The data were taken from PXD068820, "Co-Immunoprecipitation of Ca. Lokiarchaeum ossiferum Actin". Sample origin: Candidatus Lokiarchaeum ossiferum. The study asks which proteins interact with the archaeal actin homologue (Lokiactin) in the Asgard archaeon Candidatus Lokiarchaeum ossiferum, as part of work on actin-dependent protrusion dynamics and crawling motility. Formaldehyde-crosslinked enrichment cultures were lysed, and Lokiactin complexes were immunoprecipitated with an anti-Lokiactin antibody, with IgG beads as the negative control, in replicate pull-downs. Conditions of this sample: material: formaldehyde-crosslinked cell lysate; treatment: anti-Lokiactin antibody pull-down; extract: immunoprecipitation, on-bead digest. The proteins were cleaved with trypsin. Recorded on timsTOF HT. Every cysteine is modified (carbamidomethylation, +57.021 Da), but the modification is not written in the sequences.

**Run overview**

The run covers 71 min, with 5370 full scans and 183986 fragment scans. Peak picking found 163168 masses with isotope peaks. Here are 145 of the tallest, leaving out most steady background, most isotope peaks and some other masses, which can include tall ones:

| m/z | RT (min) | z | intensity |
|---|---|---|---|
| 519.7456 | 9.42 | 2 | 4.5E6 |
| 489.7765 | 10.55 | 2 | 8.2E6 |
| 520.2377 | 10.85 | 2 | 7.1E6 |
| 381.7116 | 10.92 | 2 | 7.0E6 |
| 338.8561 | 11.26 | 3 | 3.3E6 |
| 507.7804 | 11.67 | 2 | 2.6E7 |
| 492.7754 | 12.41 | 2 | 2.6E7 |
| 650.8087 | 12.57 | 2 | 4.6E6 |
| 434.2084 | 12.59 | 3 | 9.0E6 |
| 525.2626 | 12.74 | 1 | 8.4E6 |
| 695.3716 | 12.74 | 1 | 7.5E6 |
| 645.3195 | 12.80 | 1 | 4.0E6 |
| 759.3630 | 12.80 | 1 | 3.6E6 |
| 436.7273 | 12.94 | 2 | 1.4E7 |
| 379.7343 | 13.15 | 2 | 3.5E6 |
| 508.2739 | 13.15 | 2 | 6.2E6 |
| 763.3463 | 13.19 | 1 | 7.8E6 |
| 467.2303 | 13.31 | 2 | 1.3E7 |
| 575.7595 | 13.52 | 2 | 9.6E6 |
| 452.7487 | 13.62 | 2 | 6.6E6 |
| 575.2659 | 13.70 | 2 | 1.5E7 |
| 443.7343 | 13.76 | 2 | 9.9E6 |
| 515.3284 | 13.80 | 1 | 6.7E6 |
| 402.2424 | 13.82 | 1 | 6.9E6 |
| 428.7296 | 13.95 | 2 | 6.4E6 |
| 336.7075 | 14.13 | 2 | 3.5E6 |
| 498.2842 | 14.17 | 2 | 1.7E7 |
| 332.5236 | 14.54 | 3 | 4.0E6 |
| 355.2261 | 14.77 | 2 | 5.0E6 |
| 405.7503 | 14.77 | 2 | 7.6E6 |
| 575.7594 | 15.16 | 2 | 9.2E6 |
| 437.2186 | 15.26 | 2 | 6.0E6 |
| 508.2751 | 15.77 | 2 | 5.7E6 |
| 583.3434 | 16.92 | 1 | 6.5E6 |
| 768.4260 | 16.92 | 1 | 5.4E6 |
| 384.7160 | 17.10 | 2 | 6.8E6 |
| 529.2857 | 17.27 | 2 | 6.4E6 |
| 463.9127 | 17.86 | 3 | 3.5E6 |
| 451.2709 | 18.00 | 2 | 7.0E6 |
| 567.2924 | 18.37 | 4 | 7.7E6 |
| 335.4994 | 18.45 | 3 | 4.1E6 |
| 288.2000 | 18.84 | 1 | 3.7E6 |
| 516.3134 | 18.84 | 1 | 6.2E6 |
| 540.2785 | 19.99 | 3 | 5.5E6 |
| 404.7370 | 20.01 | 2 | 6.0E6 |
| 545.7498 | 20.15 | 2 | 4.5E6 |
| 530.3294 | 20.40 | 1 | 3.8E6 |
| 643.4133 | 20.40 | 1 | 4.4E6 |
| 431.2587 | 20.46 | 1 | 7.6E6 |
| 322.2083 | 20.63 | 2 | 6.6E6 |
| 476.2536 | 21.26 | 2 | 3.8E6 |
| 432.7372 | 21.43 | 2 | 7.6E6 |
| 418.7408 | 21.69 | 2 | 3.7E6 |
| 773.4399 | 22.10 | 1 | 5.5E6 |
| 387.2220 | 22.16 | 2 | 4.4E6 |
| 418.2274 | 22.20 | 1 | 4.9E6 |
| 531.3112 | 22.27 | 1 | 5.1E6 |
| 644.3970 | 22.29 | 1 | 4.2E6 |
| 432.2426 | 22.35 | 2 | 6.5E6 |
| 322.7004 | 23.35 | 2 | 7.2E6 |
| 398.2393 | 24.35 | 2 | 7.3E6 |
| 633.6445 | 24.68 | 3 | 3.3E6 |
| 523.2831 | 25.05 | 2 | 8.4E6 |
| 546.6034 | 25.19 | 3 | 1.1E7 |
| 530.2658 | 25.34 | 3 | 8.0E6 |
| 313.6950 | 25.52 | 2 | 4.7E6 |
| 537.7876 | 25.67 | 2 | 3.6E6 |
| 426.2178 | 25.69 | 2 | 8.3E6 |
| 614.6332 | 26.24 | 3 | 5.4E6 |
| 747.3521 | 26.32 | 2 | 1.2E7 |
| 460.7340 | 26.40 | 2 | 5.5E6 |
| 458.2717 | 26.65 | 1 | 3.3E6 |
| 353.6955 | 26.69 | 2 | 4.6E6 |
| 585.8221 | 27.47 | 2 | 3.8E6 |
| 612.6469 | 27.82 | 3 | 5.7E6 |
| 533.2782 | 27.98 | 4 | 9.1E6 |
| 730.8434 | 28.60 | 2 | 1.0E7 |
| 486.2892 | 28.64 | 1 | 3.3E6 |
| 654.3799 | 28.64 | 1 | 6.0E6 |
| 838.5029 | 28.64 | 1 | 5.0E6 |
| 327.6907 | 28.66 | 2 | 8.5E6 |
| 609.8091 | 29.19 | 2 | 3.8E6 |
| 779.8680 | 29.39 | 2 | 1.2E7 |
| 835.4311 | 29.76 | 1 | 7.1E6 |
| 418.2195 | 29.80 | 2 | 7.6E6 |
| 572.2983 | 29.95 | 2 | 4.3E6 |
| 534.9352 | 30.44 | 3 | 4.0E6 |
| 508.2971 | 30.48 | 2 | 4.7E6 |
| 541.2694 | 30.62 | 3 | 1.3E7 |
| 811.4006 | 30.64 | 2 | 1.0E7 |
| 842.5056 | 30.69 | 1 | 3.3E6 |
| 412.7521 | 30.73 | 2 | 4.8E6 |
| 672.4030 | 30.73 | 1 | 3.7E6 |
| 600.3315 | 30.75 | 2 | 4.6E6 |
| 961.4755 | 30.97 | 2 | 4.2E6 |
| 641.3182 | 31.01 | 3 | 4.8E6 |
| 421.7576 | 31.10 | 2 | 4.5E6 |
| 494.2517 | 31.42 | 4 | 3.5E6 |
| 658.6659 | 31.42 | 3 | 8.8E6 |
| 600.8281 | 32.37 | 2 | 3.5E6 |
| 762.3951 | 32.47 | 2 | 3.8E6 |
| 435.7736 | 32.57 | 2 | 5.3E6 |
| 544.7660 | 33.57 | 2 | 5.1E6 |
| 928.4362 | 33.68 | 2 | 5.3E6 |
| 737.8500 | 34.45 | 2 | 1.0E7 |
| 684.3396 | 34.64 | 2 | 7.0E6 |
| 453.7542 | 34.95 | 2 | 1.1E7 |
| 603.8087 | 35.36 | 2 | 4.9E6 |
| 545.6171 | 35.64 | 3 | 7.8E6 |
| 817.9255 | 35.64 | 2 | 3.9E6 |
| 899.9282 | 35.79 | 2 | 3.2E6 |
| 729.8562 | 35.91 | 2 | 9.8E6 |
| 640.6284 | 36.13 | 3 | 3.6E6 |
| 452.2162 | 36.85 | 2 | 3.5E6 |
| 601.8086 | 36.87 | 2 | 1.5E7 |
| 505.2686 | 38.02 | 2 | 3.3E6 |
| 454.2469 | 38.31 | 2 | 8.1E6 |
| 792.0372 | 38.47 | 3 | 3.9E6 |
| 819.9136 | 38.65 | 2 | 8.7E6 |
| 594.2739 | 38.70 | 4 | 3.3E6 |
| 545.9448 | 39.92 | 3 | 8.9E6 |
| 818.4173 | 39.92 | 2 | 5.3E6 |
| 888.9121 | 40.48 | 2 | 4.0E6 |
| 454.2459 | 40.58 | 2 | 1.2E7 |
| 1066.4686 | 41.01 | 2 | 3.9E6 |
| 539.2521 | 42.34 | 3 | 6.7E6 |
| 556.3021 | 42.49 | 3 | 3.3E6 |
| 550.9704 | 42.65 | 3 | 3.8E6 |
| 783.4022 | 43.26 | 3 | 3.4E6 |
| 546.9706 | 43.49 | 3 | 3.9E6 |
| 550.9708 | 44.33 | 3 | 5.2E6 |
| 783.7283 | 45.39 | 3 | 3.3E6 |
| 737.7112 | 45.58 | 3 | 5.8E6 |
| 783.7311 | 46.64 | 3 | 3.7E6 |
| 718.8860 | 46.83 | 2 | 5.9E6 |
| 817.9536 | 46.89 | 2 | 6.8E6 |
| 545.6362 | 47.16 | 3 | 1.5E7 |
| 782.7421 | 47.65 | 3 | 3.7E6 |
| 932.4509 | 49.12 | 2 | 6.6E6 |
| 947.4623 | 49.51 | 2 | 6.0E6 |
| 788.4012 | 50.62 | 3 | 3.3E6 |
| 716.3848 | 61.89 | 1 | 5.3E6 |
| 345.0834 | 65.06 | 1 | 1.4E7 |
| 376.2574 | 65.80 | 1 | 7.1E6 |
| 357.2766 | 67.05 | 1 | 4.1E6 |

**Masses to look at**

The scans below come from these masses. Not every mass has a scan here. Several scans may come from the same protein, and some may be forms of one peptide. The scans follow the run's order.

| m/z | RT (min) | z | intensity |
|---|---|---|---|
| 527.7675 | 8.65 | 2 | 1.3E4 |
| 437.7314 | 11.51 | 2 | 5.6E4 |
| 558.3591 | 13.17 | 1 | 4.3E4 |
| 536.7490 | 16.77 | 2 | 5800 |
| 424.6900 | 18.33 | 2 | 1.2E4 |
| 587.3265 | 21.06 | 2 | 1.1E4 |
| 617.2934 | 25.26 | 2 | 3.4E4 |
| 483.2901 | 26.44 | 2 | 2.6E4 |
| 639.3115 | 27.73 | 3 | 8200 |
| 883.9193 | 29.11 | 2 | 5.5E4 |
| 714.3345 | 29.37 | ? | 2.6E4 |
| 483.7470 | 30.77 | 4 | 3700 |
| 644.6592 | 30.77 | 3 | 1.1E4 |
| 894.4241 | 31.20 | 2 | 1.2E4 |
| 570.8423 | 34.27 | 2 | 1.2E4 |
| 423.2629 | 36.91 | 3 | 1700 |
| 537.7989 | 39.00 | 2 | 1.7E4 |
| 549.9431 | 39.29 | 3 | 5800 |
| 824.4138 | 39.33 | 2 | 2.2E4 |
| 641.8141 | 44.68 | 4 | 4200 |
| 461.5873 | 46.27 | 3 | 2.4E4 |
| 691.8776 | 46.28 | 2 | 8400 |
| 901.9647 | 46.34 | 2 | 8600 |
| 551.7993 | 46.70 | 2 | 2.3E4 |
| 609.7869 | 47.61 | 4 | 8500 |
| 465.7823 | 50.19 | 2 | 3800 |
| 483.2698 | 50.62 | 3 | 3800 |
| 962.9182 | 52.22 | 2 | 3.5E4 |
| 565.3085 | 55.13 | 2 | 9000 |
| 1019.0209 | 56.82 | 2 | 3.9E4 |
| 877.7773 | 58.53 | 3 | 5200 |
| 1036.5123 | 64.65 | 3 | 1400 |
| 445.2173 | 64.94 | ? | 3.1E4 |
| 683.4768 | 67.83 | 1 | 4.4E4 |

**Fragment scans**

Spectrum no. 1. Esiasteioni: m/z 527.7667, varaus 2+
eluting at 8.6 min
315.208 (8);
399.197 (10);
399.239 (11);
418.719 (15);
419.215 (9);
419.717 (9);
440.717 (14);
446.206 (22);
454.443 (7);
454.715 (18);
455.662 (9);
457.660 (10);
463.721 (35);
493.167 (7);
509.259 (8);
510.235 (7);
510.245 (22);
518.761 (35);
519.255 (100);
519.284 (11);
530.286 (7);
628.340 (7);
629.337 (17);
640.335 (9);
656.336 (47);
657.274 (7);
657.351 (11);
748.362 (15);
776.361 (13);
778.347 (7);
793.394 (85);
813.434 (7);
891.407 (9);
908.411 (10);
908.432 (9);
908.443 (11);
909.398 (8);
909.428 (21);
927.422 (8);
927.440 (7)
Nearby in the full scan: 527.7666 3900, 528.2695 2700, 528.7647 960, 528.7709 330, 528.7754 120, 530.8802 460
Assignment: REIEQHDK - moderate, 80% / something unlisted - very low, 20%
Matched peaks:
ion	m/z
y3	399.20
b3	399.24
b5	656.34
b6	793.39
b7	908.43
b7^2+	454.72
y4-NH3	510.24
y7-H2O^2+	440.72
b6-NH3	776.36
b7-NH3	891.41
b7-NH3^2+	446.21
a5	628.34
precursor-H2O^2+	518.76
precursor-NH3^2+	519.26

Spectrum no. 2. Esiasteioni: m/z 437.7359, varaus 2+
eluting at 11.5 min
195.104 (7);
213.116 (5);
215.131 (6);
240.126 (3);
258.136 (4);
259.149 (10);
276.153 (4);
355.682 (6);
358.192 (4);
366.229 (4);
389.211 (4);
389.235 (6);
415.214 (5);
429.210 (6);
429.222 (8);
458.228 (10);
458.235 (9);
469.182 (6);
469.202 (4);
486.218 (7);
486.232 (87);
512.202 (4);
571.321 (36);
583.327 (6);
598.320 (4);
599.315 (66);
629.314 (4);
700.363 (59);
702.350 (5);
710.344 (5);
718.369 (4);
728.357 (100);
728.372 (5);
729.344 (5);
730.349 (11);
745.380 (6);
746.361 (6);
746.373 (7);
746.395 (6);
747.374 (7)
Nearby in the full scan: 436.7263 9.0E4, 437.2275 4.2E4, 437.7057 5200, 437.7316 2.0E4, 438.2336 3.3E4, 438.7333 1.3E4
Assignment: RAEELEK - very low, 35% / something unlisted - moderate, 65%
Matched peaks:
ion	m/z
y2	276.15
y3	389.24
y6	718.37
b4	486.23
b5	599.32
b6	728.36
y5-H2O	629.31
y6-H2O	700.36
b4-NH3	469.20
b6-H2O	710.34
b6-H2O^2+	355.68
a4	458.24
a5	571.32
precursor-NH3^2+	429.22

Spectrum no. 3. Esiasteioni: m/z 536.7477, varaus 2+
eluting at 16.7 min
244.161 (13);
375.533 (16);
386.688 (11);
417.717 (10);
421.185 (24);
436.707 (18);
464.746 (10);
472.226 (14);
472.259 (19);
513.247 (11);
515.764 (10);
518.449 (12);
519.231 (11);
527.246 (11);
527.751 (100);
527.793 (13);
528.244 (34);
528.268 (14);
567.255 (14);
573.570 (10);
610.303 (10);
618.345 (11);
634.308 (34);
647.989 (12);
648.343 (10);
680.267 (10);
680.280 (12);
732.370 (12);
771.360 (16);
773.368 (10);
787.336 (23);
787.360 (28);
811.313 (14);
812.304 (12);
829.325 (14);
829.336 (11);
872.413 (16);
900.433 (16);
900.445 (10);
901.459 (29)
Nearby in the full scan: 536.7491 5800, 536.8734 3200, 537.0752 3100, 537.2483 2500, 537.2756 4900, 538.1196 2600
Assignment: EATHQMMPK - very high, 99%
Matched peaks:
ion	m/z
y2	244.16
y5	634.31
y6	771.36
y7	872.41
y7^2+	436.71
y8^2+	472.23
b5	567.26
b7	829.34
b4-H2O	421.19
b6-H2O	680.28
b7-H2O	811.31
b7-NH3	812.30
precursor-H2O^2+	527.75
precursor-NH3^2+	528.24

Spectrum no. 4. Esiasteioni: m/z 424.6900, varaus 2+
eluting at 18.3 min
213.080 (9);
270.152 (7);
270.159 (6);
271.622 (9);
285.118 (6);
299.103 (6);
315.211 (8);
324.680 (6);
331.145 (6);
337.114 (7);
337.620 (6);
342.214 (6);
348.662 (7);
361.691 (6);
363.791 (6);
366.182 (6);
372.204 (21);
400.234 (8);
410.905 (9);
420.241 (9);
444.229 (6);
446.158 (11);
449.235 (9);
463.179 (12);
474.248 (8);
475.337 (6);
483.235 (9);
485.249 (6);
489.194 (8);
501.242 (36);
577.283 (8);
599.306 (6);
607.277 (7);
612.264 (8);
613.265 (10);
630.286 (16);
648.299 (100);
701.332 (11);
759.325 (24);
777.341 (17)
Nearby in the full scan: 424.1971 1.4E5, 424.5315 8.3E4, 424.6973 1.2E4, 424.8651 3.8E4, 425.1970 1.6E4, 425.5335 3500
Assignment: AEGKWEE - moderate, 80% / something unlisted - very low, 20%
Matched peaks:
ion	m/z
y3	463.18
y5	648.30
y6	777.34
b6	701.33
y5-H2O	630.29
y6-H2O	759.33
GKW internal	372.20
EGKW internal	501.24

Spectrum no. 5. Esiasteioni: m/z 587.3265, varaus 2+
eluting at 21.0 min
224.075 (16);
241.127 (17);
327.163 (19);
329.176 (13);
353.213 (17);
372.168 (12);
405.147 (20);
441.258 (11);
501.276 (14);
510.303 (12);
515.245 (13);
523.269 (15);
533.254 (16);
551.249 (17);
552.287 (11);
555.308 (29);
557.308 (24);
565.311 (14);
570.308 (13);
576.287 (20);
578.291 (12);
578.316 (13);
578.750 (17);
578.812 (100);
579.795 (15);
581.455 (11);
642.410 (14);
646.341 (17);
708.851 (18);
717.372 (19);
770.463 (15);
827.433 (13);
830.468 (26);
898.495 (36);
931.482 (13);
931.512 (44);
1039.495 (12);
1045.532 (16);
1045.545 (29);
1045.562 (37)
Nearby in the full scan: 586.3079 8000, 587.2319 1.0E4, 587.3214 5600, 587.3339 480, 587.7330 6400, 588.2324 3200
Assignment: KNTLALQEEK - very high, 99%
Matched peaks:
ion	m/z
y4	533.25
y5	646.34
y6	717.37
y7	830.47
y8	931.51
y9	1045.55
b8	898.50
y4-H2O	515.25
b3-NH3	327.16
b5-H2O	510.30
precursor-H2O^2+	578.32
precursor-NH3^2+	578.81

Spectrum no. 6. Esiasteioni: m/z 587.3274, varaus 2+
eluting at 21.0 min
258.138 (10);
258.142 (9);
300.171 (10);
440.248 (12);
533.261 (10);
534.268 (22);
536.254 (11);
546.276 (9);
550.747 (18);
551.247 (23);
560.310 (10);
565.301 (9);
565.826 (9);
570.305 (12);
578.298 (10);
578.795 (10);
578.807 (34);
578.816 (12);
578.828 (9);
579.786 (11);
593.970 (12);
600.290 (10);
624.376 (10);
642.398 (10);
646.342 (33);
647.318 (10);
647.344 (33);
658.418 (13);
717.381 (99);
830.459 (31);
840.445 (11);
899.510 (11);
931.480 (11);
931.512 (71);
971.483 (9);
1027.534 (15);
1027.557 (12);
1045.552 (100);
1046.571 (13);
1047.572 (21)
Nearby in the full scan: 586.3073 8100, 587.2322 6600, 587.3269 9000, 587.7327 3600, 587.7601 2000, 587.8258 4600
The same precursor as scan 5 and at about the same time. Shared peaks include that scan's y4, y5, y6, y7, y8 and y9.
Assignment: KNTLALQEEK - very high, 99%
Matched peaks:
ion	m/z
y4	533.26
y5	646.34
y6	717.38
y7	830.46
y8	931.51
y9	1045.55
b9	1027.53
y2-H2O	258.14
b4-NH3	440.25
b6-NH3	624.38
precursor-NH3^2+	578.82

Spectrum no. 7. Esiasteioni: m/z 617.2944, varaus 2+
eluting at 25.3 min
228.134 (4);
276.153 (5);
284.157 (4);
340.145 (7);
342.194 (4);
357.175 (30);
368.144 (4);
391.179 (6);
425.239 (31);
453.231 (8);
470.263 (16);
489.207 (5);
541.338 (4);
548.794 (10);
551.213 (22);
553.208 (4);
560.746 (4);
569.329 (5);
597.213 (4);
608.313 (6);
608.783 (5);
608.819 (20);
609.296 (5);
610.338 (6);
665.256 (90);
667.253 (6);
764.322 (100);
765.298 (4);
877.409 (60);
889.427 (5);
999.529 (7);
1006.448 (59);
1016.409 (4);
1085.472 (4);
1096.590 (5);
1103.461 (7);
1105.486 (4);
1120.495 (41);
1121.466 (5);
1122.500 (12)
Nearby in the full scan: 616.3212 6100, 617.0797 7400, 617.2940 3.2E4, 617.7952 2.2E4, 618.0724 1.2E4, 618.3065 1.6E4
Assignment: INELVNCDEK - very high, 99%
Matched peaks:
ion	m/z
y2	276.15
y3	391.18
y4	551.21
y5	665.26
y6	764.32
y7	877.41
y8	1006.45
y9	1120.50
y9^2+	560.75
b2	228.13
b3	357.18
b4	470.26
b5	569.33
y9-NH3	1103.46
b3-NH3	340.15
b4-NH3	453.23
a5	541.34
precursor-NH3^2+	608.78

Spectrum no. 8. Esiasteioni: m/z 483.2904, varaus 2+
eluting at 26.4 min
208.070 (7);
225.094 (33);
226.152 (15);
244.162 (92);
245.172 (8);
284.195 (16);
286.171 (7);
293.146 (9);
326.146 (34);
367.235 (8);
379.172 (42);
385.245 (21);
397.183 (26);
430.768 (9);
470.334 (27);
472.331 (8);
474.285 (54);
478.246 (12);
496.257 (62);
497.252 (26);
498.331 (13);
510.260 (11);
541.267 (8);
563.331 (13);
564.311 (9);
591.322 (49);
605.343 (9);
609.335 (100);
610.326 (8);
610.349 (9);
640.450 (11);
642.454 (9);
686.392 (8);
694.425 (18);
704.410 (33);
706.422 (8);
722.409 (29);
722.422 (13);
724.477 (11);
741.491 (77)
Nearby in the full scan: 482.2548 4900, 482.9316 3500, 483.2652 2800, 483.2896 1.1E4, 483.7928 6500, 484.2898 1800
Assignment: SHTAVLLPK - very high, 99%
Matched peaks:
ion	m/z
y2	244.16
y4	470.33
y6	640.45
y7	741.49
b2	225.09
b3	326.15
b4	397.18
b5	496.26
b6	609.34
b7	722.42
y8-H2O^2+	430.77
b4-H2O	379.17
b5-H2O	478.25
b6-H2O	591.32
b7-H2O	704.41
a7	694.43
precursor-H2O^2+	474.29
AVL internal	284.20
TAVL internal	385.25

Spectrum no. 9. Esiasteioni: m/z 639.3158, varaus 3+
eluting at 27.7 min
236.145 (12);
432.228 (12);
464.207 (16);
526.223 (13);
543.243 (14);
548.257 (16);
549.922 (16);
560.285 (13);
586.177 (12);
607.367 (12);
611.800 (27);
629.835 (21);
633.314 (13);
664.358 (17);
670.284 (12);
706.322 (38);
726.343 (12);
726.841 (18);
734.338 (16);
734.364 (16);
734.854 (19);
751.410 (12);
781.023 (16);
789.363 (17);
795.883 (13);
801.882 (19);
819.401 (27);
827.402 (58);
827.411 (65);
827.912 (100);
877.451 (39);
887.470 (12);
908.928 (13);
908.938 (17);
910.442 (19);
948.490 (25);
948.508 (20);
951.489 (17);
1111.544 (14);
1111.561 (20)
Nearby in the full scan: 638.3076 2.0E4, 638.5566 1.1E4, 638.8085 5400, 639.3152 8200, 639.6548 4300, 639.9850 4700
Assignment: VYSVNNQYAGNSLACKK - high, 90%
Matched peaks:
ion	m/z
y8	877.45
y9	948.49
y10	1111.56
y13^2+	734.36
y15^2+	827.40
y16^2+	908.94
y11-NH3^2+	611.80
precursor-H2O^3+	633.31

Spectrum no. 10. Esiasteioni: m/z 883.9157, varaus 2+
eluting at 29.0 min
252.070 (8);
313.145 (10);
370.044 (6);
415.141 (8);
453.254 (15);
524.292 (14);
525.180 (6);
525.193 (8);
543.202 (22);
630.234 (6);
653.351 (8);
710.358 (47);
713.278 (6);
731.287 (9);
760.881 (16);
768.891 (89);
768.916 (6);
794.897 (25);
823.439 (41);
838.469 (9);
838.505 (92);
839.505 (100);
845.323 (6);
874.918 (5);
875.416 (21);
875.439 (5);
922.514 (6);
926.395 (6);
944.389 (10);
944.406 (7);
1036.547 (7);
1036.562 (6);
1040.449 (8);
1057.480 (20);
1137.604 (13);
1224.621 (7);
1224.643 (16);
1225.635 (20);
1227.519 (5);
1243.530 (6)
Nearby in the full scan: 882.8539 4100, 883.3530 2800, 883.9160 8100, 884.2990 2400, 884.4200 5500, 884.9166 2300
Assignment: TM[+15.9949]HDALCVVASIYDR - low, 60% / something unlisted - low, 40%
Matched peaks:
ion	m/z
y7	823.44
y8	922.51
b7	845.32
b8	944.39
b8-H2O	926.40
precursor-H2O^2+	874.92
precursor-NH3^2+	875.42

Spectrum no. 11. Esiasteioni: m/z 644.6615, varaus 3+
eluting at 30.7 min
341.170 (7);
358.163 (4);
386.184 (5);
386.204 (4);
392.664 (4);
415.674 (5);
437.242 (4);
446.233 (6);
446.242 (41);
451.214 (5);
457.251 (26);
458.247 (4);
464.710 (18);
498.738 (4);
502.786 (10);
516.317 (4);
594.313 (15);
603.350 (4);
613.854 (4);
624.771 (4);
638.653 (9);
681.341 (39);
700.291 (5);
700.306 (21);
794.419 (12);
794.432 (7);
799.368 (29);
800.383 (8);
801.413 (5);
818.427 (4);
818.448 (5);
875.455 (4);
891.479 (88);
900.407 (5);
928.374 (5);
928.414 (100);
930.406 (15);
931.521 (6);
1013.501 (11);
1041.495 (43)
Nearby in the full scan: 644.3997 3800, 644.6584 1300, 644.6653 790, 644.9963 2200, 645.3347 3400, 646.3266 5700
Assignment: GNRDAEGVEIPLSHPNAR - high, 90%
Matched peaks:
ion	m/z
y4	457.25
y5	594.31
y6	681.34
y6^2+	341.17
y7	794.43
y8	891.48
y8^2+	446.24
y9^2+	502.79
b7	700.31
b8	799.37
b9	928.41
b9^2+	464.71
b10	1041.50
y8-H2O^2+	437.24
a10	1013.50
precursor-H2O^3+	638.65

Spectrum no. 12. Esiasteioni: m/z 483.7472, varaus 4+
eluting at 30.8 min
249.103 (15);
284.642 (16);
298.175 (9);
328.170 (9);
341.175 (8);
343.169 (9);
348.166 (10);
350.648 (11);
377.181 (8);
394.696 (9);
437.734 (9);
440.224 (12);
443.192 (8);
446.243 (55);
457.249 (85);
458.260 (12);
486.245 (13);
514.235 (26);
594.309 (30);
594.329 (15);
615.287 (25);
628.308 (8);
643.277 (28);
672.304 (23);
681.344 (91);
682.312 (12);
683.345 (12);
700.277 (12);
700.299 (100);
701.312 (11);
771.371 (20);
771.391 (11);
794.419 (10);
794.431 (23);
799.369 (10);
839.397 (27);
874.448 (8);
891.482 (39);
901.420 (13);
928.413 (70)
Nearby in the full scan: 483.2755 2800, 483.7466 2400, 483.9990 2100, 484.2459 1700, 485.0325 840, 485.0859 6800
The same neutral mass as scan 11, in a different charge state and at about the same time. Recurring here: that scan's b9, y4, y5, y6, y6^2+, y7, y8 and y8^2+.
Assignment: GNRDAEGVEIPLSHPNAR - very high, 99%
Matched peaks:
ion	m/z
y4	457.25
y5	594.31
y6	681.34
y6^2+	341.18
y7	794.43
y8	891.48
y8^2+	446.24
b3	328.17
b4	443.19
b5	514.24
b6	643.28
b7	700.30
b7^2+	350.65
b8	799.37
b9	928.41
y3-NH3	343.17
y4-NH3	440.22
y8-NH3	874.45
y8-NH3^2+	437.73
a6	615.29
a7	672.30
a8	771.37
PLS internal	298.18

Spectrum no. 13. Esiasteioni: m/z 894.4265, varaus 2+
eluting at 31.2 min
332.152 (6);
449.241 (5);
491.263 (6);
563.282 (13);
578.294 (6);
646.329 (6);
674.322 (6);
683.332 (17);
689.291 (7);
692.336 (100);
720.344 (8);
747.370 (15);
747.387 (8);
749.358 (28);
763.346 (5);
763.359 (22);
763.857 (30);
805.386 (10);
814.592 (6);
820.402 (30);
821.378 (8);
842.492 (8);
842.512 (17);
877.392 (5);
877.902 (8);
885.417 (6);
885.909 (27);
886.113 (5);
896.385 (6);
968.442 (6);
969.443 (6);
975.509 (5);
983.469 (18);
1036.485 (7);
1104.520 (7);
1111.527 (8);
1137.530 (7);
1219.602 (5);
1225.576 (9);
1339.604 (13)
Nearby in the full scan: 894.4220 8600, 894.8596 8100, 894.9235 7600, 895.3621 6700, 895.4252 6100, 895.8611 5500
Against scan 9, the neutral mass is about 128.09 Da lighter. Shifted by that mass, divided by the ion's charge: that scan's y8 to 749.36 (y7 here), y9 to 820.40 (y8 here), y10 to 983.47 (y9 here), y15^2+ to 763.36 (y14^2+ here).
Assignment: VYSVNNQYAGNSLACK - very high, 99%
Matched peaks:
ion	m/z
y4	491.26
y5	578.29
y6	692.34
y7	749.36
y8	820.40
y9	983.47
y10	1111.53
y11	1225.58
y12	1339.60
y14^2+	763.36
b4	449.24
b5	563.28
b7	805.39
b8	968.44
y6-H2O	674.32
precursor-H2O^2+	885.42
precursor-NH3^2+	885.91
y14^2+ isotope	763.86
b8 isotope	969.44

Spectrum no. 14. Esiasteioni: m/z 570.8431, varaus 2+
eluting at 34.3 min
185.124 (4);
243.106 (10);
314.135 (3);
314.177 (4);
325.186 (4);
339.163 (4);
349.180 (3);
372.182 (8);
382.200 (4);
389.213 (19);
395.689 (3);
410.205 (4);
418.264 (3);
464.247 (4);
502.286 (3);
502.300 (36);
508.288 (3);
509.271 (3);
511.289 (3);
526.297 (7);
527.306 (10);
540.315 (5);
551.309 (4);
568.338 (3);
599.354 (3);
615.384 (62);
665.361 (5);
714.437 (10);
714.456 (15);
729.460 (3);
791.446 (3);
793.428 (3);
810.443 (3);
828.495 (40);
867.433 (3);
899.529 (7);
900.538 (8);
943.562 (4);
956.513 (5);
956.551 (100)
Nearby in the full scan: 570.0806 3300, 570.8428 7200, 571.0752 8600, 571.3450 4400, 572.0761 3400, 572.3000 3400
Assignment: AIGANVIINQK - very high, 99%
Matched peaks:
ion	m/z
y3	389.21
y4	502.30
y5	615.38
y6	714.46
y7	828.50
y8	899.53
y9	956.55
b6	526.30
y3-NH3	372.18
b5-NH3	410.21
b6-H2O	508.29
b6-NH3	509.27

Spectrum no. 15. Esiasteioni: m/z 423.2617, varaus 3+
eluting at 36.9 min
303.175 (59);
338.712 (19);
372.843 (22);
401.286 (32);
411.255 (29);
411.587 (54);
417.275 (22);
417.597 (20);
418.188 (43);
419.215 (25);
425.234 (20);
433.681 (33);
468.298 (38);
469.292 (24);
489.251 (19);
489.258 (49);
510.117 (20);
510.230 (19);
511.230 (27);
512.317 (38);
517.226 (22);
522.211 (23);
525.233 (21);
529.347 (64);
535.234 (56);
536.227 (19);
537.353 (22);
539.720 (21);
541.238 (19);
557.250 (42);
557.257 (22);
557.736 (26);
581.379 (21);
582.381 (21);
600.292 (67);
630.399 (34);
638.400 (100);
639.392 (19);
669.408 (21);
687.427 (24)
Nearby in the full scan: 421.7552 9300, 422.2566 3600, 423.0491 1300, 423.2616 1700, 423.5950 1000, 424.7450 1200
Assignment: IRPTLGTQILR - very high, 99%
Matched peaks:
ion	m/z
y3	401.29
y4	529.35
y5	630.40
y6	687.43
b4	468.30
b5	581.38
b6	638.40
y4-NH3	512.32
y6-H2O	669.41
precursor-NH3^3+	417.60

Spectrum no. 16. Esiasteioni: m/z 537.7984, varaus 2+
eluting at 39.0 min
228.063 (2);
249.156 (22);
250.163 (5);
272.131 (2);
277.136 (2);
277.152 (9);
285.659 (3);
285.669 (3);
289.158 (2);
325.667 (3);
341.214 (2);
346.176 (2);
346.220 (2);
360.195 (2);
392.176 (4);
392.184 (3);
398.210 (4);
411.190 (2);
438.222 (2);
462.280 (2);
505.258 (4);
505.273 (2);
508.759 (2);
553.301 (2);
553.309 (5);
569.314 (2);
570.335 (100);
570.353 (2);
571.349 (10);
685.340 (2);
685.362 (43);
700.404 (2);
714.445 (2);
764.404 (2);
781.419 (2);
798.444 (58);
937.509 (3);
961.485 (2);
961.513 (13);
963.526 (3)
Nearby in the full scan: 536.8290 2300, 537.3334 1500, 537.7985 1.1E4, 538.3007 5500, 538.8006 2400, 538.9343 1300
Assignment: IYIDPIANR - very high, 99%
Matched peaks:
ion	m/z
y2	289.16
y3	360.20
y5	570.34
y5^2+	285.67
y6	685.36
y7	798.44
y8	961.51
b2	277.15
b4	505.27
y2-NH3	272.13
y5-NH3	553.31
y7-NH3	781.42
a2	249.16

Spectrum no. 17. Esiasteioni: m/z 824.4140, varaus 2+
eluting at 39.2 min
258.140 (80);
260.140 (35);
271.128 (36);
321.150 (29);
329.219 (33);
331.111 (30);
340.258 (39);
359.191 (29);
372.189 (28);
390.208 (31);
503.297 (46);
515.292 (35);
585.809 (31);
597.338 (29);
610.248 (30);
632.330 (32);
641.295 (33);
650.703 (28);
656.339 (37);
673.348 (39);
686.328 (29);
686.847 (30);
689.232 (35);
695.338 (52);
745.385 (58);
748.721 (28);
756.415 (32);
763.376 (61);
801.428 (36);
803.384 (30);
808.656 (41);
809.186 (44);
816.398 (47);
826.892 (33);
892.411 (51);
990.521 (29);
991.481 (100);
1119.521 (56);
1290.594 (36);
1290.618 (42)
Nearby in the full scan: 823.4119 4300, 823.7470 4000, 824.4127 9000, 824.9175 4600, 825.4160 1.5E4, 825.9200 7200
Assignment: SAVVGGGGAVEMELSQR via the M+1 peak - very high, 99%
Matched peaks:
ion	m/z
y3	390.21
y4	503.30
y5	632.33
y6	763.38
y7	892.41
y8	991.48
y10	1119.52
y13	1290.62
y14^2+	695.34
b3	258.14
b9	656.34
y14-H2O^2+	686.33

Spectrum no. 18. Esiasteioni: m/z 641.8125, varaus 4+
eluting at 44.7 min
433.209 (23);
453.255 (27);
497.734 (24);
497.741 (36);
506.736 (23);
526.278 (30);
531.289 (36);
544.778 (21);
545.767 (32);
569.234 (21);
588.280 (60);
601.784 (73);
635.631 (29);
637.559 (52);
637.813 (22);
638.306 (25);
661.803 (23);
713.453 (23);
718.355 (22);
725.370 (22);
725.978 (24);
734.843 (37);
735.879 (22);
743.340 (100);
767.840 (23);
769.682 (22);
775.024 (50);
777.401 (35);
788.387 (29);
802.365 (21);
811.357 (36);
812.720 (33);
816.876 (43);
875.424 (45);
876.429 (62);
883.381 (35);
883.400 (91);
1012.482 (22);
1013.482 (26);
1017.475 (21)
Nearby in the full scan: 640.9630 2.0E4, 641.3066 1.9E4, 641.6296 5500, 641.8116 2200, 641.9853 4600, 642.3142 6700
Assignment: KLANKDDFFYFYHSAGELNER - very high, 99%
Matched peaks:
ion	m/z
y4	531.29
y7	788.39
y8	875.42
y9	1012.48
y9^2+	506.74
y10^2+	588.28
y11^2+	661.80
y12^2+	743.34
y13^2+	816.88
y19^3+	775.02
y20^3+	812.72
b16^3+	635.63
b17^2+	1017.48
y9-H2O^2+	497.74
y12-NH3^2+	734.84
precursor-NH3^4+	637.56
precursor-NH3^4+ isotope	637.81
y9 isotope	1013.48

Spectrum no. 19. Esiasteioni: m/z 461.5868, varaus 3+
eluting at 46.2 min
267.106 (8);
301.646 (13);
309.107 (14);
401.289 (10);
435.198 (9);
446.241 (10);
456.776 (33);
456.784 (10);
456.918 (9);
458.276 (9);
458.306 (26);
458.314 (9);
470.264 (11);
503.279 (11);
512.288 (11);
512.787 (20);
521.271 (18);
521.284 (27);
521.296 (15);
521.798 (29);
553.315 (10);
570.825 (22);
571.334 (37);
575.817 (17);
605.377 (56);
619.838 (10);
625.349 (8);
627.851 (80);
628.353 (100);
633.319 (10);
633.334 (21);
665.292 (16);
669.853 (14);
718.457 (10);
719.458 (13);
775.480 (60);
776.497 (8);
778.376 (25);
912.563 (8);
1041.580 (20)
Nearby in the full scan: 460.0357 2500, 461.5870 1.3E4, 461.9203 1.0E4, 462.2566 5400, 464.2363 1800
Assignment: GANVEHGIFGIIR - very high, 99%
Matched peaks:
ion	m/z
y3	401.29
y4	458.31
y5	605.38
y6	718.46
y7	775.48
y8^2+	456.78
y9	1041.58
y9^2+	521.30
y10^2+	570.83
y11^2+	627.85
b7	665.29
b8	778.38
y9-H2O^2+	512.29
y9-NH3^2+	512.79
EH internal	267.11
y11^2+ isotope	628.35

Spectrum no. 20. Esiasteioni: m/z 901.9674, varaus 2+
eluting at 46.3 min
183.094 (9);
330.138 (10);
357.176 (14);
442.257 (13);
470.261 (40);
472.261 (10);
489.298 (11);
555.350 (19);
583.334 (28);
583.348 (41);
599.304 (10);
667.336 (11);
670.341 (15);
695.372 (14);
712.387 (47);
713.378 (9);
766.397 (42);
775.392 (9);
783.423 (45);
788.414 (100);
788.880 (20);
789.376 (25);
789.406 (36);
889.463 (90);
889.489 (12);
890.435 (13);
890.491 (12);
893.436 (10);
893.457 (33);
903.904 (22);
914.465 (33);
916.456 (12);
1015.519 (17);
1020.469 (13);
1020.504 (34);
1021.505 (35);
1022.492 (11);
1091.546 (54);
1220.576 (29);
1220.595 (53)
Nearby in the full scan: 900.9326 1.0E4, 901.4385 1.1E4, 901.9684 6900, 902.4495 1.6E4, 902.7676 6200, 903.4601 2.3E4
Assignment: IIENIEAMTPSDLGTAK - very high, 99%
Matched peaks:
ion	m/z
y5	489.30
y8	788.41
y9	889.46
y10	1020.50
y11	1091.55
y12	1220.58
y13^2+	667.34
y15^2+	788.88
b4	470.26
b5	583.35
b6	712.39
b7	783.42
b8	914.47
b9	1015.52
b7-NH3	766.40
a5	555.35
precursor-NH3^2+	893.46
IEN internal	357.18
y15^2+ isotope	789.38
y10 isotope	1021.51

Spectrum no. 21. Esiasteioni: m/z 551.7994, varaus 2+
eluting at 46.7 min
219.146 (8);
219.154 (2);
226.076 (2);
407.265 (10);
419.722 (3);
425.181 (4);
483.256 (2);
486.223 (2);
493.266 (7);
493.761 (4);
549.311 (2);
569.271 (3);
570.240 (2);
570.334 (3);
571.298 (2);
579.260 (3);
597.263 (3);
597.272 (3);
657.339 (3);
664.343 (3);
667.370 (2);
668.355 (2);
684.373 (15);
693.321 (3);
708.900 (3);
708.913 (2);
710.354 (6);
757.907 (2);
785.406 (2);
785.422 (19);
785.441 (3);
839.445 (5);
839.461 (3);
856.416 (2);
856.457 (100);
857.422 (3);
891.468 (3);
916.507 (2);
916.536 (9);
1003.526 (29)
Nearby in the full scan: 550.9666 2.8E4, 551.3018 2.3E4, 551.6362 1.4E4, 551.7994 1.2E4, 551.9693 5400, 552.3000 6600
Assignment: VFATNYFLK - very high, 99%
Matched peaks:
ion	m/z
y3	407.27
y4	570.33
y5	684.37
y6	785.42
y7	856.46
y8	1003.53
y8-H2O^2+	493.27
NYF internal	425.18

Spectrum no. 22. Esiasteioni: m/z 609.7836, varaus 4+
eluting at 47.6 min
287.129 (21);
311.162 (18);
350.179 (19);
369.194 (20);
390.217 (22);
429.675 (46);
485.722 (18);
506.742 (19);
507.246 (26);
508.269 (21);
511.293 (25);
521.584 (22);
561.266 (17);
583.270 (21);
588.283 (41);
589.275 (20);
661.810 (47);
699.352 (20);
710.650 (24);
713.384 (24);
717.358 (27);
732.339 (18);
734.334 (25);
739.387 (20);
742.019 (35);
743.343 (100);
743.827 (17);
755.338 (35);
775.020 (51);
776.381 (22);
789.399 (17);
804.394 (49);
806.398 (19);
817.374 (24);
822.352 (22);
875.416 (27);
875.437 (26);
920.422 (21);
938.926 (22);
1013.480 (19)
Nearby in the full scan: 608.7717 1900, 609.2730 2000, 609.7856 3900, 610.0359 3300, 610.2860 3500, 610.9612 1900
Against scan 18, the neutral mass is about 128.12 Da lighter. The peaks in common include that scan's y8, y9^2+, y10^2+, y11^2+, y12^2+ and y19^3+.
Assignment: LANKDDFFYFYHSAGELNER - high, 90%
Matched peaks:
ion	m/z
y6	717.36
y8	875.42
y9^2+	506.74
y10^2+	588.28
y11^2+	661.81
y12^2+	743.34
y19^3+	775.02
b7	804.39
y6-H2O	699.35
y6-H2O^2+	350.18
y12-H2O^2+	734.33
y15-H2O^2+	938.93

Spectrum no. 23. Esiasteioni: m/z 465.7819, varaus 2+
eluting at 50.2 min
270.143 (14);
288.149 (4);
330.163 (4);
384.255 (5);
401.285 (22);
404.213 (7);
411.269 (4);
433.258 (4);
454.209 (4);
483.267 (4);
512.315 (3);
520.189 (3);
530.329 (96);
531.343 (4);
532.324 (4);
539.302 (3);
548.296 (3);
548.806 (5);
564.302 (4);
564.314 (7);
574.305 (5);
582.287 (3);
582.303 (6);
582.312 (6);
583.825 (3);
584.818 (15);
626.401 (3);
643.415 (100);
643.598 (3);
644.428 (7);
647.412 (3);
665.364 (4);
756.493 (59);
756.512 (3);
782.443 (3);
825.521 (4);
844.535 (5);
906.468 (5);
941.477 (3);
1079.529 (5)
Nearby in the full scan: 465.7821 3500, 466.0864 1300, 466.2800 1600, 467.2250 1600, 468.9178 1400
Assignment: SSIIELLR - very high, 99%
Matched peaks:
ion	m/z
y3	401.29
y4	530.33
y5	643.42
y6	756.49
y3-NH3	384.26
y4-H2O	512.32
y7-H2O	825.52
b3-H2O	270.14

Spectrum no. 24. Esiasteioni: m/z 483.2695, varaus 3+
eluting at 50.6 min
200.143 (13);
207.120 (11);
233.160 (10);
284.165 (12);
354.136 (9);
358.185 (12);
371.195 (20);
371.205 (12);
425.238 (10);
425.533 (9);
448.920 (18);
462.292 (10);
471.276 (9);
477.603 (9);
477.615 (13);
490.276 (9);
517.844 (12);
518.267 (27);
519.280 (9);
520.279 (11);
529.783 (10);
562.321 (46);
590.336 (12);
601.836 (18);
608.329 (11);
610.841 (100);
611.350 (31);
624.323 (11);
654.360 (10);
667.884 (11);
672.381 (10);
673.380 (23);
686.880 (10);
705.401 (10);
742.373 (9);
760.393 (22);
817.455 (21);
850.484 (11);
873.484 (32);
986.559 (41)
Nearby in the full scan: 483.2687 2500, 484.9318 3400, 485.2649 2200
Assignment: NIPHILEIFSHK - very high, 99%
Matched peaks:
ion	m/z
y3	371.21
y4	518.27
y6	760.39
y7	873.48
y8	986.56
y9^2+	562.32
y10^2+	610.84
b7	817.46
y10-H2O^2+	601.84
a2	200.14
precursor-NH3^3+	477.60

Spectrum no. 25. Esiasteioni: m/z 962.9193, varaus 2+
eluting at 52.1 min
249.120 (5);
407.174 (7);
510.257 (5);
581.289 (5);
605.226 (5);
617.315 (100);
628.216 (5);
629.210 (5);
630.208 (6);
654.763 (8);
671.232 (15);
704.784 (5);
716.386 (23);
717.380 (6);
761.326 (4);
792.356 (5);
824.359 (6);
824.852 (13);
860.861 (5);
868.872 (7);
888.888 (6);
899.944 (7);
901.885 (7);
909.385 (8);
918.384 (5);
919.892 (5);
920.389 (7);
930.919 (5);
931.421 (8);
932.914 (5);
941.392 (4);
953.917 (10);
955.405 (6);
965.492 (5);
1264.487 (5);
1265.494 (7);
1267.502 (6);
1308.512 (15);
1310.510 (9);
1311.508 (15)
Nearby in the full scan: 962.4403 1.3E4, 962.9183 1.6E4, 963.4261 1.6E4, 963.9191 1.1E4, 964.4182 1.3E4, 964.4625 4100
Assignment: not identified

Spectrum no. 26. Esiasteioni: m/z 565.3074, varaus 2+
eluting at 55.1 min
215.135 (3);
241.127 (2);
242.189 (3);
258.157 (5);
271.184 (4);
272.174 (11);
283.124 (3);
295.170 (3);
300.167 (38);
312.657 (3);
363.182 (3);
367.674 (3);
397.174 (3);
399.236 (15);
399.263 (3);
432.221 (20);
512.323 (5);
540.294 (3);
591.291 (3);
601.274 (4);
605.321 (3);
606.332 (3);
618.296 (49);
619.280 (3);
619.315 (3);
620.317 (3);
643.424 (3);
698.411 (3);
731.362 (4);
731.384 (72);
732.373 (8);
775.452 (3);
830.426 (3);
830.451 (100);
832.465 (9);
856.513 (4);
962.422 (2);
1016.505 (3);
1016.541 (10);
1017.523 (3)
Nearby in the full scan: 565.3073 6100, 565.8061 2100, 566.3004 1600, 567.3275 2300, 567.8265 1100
Assignment: IWVLWAEGR - very high, 99%
Matched peaks:
ion	m/z
y4	432.22
y5	618.30
y6	731.38
y7	830.45
y8	1016.54
b2	300.17
b3	399.24
b4	512.32
b5	698.41
y5-NH3	601.27
a2	272.17

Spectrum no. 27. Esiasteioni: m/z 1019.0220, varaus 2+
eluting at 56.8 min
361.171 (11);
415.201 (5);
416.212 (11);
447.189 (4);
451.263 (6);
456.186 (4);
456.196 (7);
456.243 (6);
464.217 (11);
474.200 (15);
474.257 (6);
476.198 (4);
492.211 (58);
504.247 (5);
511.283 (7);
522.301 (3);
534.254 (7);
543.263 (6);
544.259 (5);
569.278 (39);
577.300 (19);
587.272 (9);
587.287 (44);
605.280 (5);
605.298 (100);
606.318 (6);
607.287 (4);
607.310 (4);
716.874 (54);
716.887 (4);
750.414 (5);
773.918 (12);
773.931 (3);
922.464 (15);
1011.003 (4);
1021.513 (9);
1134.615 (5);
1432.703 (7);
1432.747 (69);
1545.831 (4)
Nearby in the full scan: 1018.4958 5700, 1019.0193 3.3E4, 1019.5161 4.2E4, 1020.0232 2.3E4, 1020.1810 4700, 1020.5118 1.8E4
Assignment: TSTAMIPGGSIVGDDIAYLR - high, 90%
Matched peaks:
ion	m/z
y3	451.26
y4	522.30
y6	750.41
y8	922.46
y9	1021.51
y10	1134.62
y14	1432.75
y14^2+	716.87
y15	1545.83
b4	361.17
b5	492.21
b6	605.30
b5-H2O	474.20
b6-H2O	587.29
a5	464.22
a6	577.30
PGGSIV internal	511.28

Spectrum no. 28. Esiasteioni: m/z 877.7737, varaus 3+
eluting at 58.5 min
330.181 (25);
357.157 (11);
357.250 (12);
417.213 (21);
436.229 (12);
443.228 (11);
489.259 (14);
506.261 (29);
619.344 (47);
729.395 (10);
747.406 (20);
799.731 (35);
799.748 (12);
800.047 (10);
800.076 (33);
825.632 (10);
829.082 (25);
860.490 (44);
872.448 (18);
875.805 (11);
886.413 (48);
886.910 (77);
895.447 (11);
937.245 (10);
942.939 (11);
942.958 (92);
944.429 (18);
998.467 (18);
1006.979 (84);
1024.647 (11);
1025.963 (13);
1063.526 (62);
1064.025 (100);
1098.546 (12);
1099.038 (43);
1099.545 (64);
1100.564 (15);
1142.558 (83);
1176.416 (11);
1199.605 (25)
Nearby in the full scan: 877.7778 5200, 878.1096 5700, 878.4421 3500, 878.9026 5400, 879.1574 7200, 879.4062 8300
Assignment: FSLSALQITDSSYVSHSEDLLYR - high, 90%
Matched peaks:
ion	m/z
y7	895.45
y15^2+	886.41
y16^2+	942.96
y17^2+	1006.98
y18^2+	1063.53
y19^2+	1099.04
y20^2+	1142.56
y21^3+	799.73
b5	506.26
b6	619.34
b7	747.41
b8	860.49
y17-NH3^2+	998.47
b3-H2O	330.18
b4-H2O	417.21
b7-H2O	729.40
b19-NH3^2+	1025.96
y15^2+ isotope	886.91
y18^2+ isotope	1064.03
y19^2+ isotope	1099.55

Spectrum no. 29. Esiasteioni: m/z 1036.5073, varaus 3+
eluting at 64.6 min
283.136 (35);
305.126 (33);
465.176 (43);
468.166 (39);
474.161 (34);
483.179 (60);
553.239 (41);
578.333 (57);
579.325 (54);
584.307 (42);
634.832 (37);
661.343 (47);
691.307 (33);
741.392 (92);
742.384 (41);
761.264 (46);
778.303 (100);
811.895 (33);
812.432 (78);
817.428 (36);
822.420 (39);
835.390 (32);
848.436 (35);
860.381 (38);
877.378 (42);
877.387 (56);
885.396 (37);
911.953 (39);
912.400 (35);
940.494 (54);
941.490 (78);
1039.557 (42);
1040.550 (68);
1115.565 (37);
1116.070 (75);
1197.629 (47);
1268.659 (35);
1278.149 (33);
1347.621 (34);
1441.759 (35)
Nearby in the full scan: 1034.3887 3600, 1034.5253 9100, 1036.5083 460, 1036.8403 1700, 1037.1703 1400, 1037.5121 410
Assignment: DASSSAMQVEGGIITGYTAASAVQAYGFNIK - high, 90%
Matched peaks:
ion	m/z
y5	578.33
y6	741.39
y7	812.43
y8	940.49
y9	1039.56
y11	1197.63
y12	1268.66
y12^2+	634.83
y22^2+	1116.07
b8	778.30
b9	877.38
y13-H2O^2+	661.34
y16-NH3^2+	822.42

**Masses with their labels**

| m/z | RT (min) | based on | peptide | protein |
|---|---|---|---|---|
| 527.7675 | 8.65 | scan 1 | REIEQHDK (uncertain) | Phage protein (A0ABY6HUU8), if the peptide is right |
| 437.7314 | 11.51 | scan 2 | RAEELEK (only a guess) | Phage protein (A0ABY6HUU8), if the peptide is right |
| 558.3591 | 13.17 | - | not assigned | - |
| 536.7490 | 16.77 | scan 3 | EATHQMMPK | Thermosome subunit alpha (A0ABY6HW68) |
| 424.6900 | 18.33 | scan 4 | AEGKWEE (uncertain) | Phage protein (A0ABY6HUU8), if the peptide is right |
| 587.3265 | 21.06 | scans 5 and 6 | KNTLALQEEK | pckG |
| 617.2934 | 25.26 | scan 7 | INELVNCDEK | pckG |
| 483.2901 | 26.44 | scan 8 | SHTAVLLPK | pckG |
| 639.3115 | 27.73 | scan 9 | VYSVNNQYAGNSLACKK | pckG |
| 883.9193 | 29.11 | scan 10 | TM[+15.9949]HDALCVVASIYDR (uncertain) | Thermosome subunit alpha (A0ABY6HW68), if the peptide is right |
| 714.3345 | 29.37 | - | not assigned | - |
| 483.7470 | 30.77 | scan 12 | GNRDAEGVEIPLSHPNAR | pckG |
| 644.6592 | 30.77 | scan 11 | GNRDAEGVEIPLSHPNAR | pckG |
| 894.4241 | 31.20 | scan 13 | VYSVNNQYAGNSLACK | pckG |
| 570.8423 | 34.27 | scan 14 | AIGANVIINQK | Thermosome subunit alpha (A0ABY6HW68) |
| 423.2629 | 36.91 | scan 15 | IRPTLGTQILR | GTP-binding protein (A0ABY6HRQ2) |
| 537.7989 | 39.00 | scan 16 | IYIDPIANR | pckG |
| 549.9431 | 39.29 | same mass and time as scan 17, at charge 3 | SAVVGGGGAVEMELSQR via the M+1 peak | Thermosome subunit alpha (A0ABY6HW68) |
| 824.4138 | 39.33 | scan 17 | SAVVGGGGAVEMELSQR via the M+1 peak | Thermosome subunit alpha (A0ABY6HW68) |
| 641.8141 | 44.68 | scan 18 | KLANKDDFFYFYHSAGELNER | pckG |
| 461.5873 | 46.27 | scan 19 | GANVEHGIFGIIR | pckG |
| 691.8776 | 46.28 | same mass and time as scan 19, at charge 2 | GANVEHGIFGIIR | pckG |
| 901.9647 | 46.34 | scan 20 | IIENIEAMTPSDLGTAK | Thermosome subunit alpha (A0ABY6HW68) |
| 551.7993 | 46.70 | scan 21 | VFATNYFLK | pckG |
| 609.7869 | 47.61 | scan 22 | LANKDDFFYFYHSAGELNER | pckG |
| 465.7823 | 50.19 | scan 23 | SSIIELLR | GTP-binding protein (A0ABY6HRQ2) |
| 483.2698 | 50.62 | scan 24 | NIPHILEIFSHK | GTP-binding protein (A0ABY6HRQ2) |
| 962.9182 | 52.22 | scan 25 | not assigned | - |
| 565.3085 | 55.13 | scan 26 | IWVLWAEGR | pckG |
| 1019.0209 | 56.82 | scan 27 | TSTAMIPGGSIVGDDIAYLR | pckG |
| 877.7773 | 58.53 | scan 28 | FSLSALQITDSSYVSHSEDLLYR | pckG |
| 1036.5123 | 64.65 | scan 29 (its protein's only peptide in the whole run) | DASSSAMQVEGGIITGYTAASAVQAYGFNIK | Flagellin (A0ABY6HXB8) (rests on one peptide) |
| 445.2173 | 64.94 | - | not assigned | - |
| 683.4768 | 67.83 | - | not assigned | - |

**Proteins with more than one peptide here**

- Scans 3, 14, 17 and 20: 4 peptides of Thermosome subunit alpha (NEF87_004053, A0ABY6HW68). These scans cover residues 221-229, 282-292, 329-345 and 402-418 of its 545 residues. Scan 10 may belong here too.
- Scans 5, 6, 7, 8, 9, 11, 12, 13, 16, 18, 19, 21, 22, 26, 27 and 28: 14 peptides of Phosphoenolpyruvate carboxykinase [GTP] (pckG, A0ABY6HWC6). These scans cover residues 94-102, 149-171, 179-199, 210-235, 282-301, 310-322, 380-397, 402-411, 502-510, 525-533 and 612-621 of its 630 residues.
- Scans 15, 23 and 24: 3 peptides of GTP-binding protein (NEF87_002478, A0ABY6HRQ2). These scans cover residues 91-102, 150-157 and 165-175 of its 311 residues.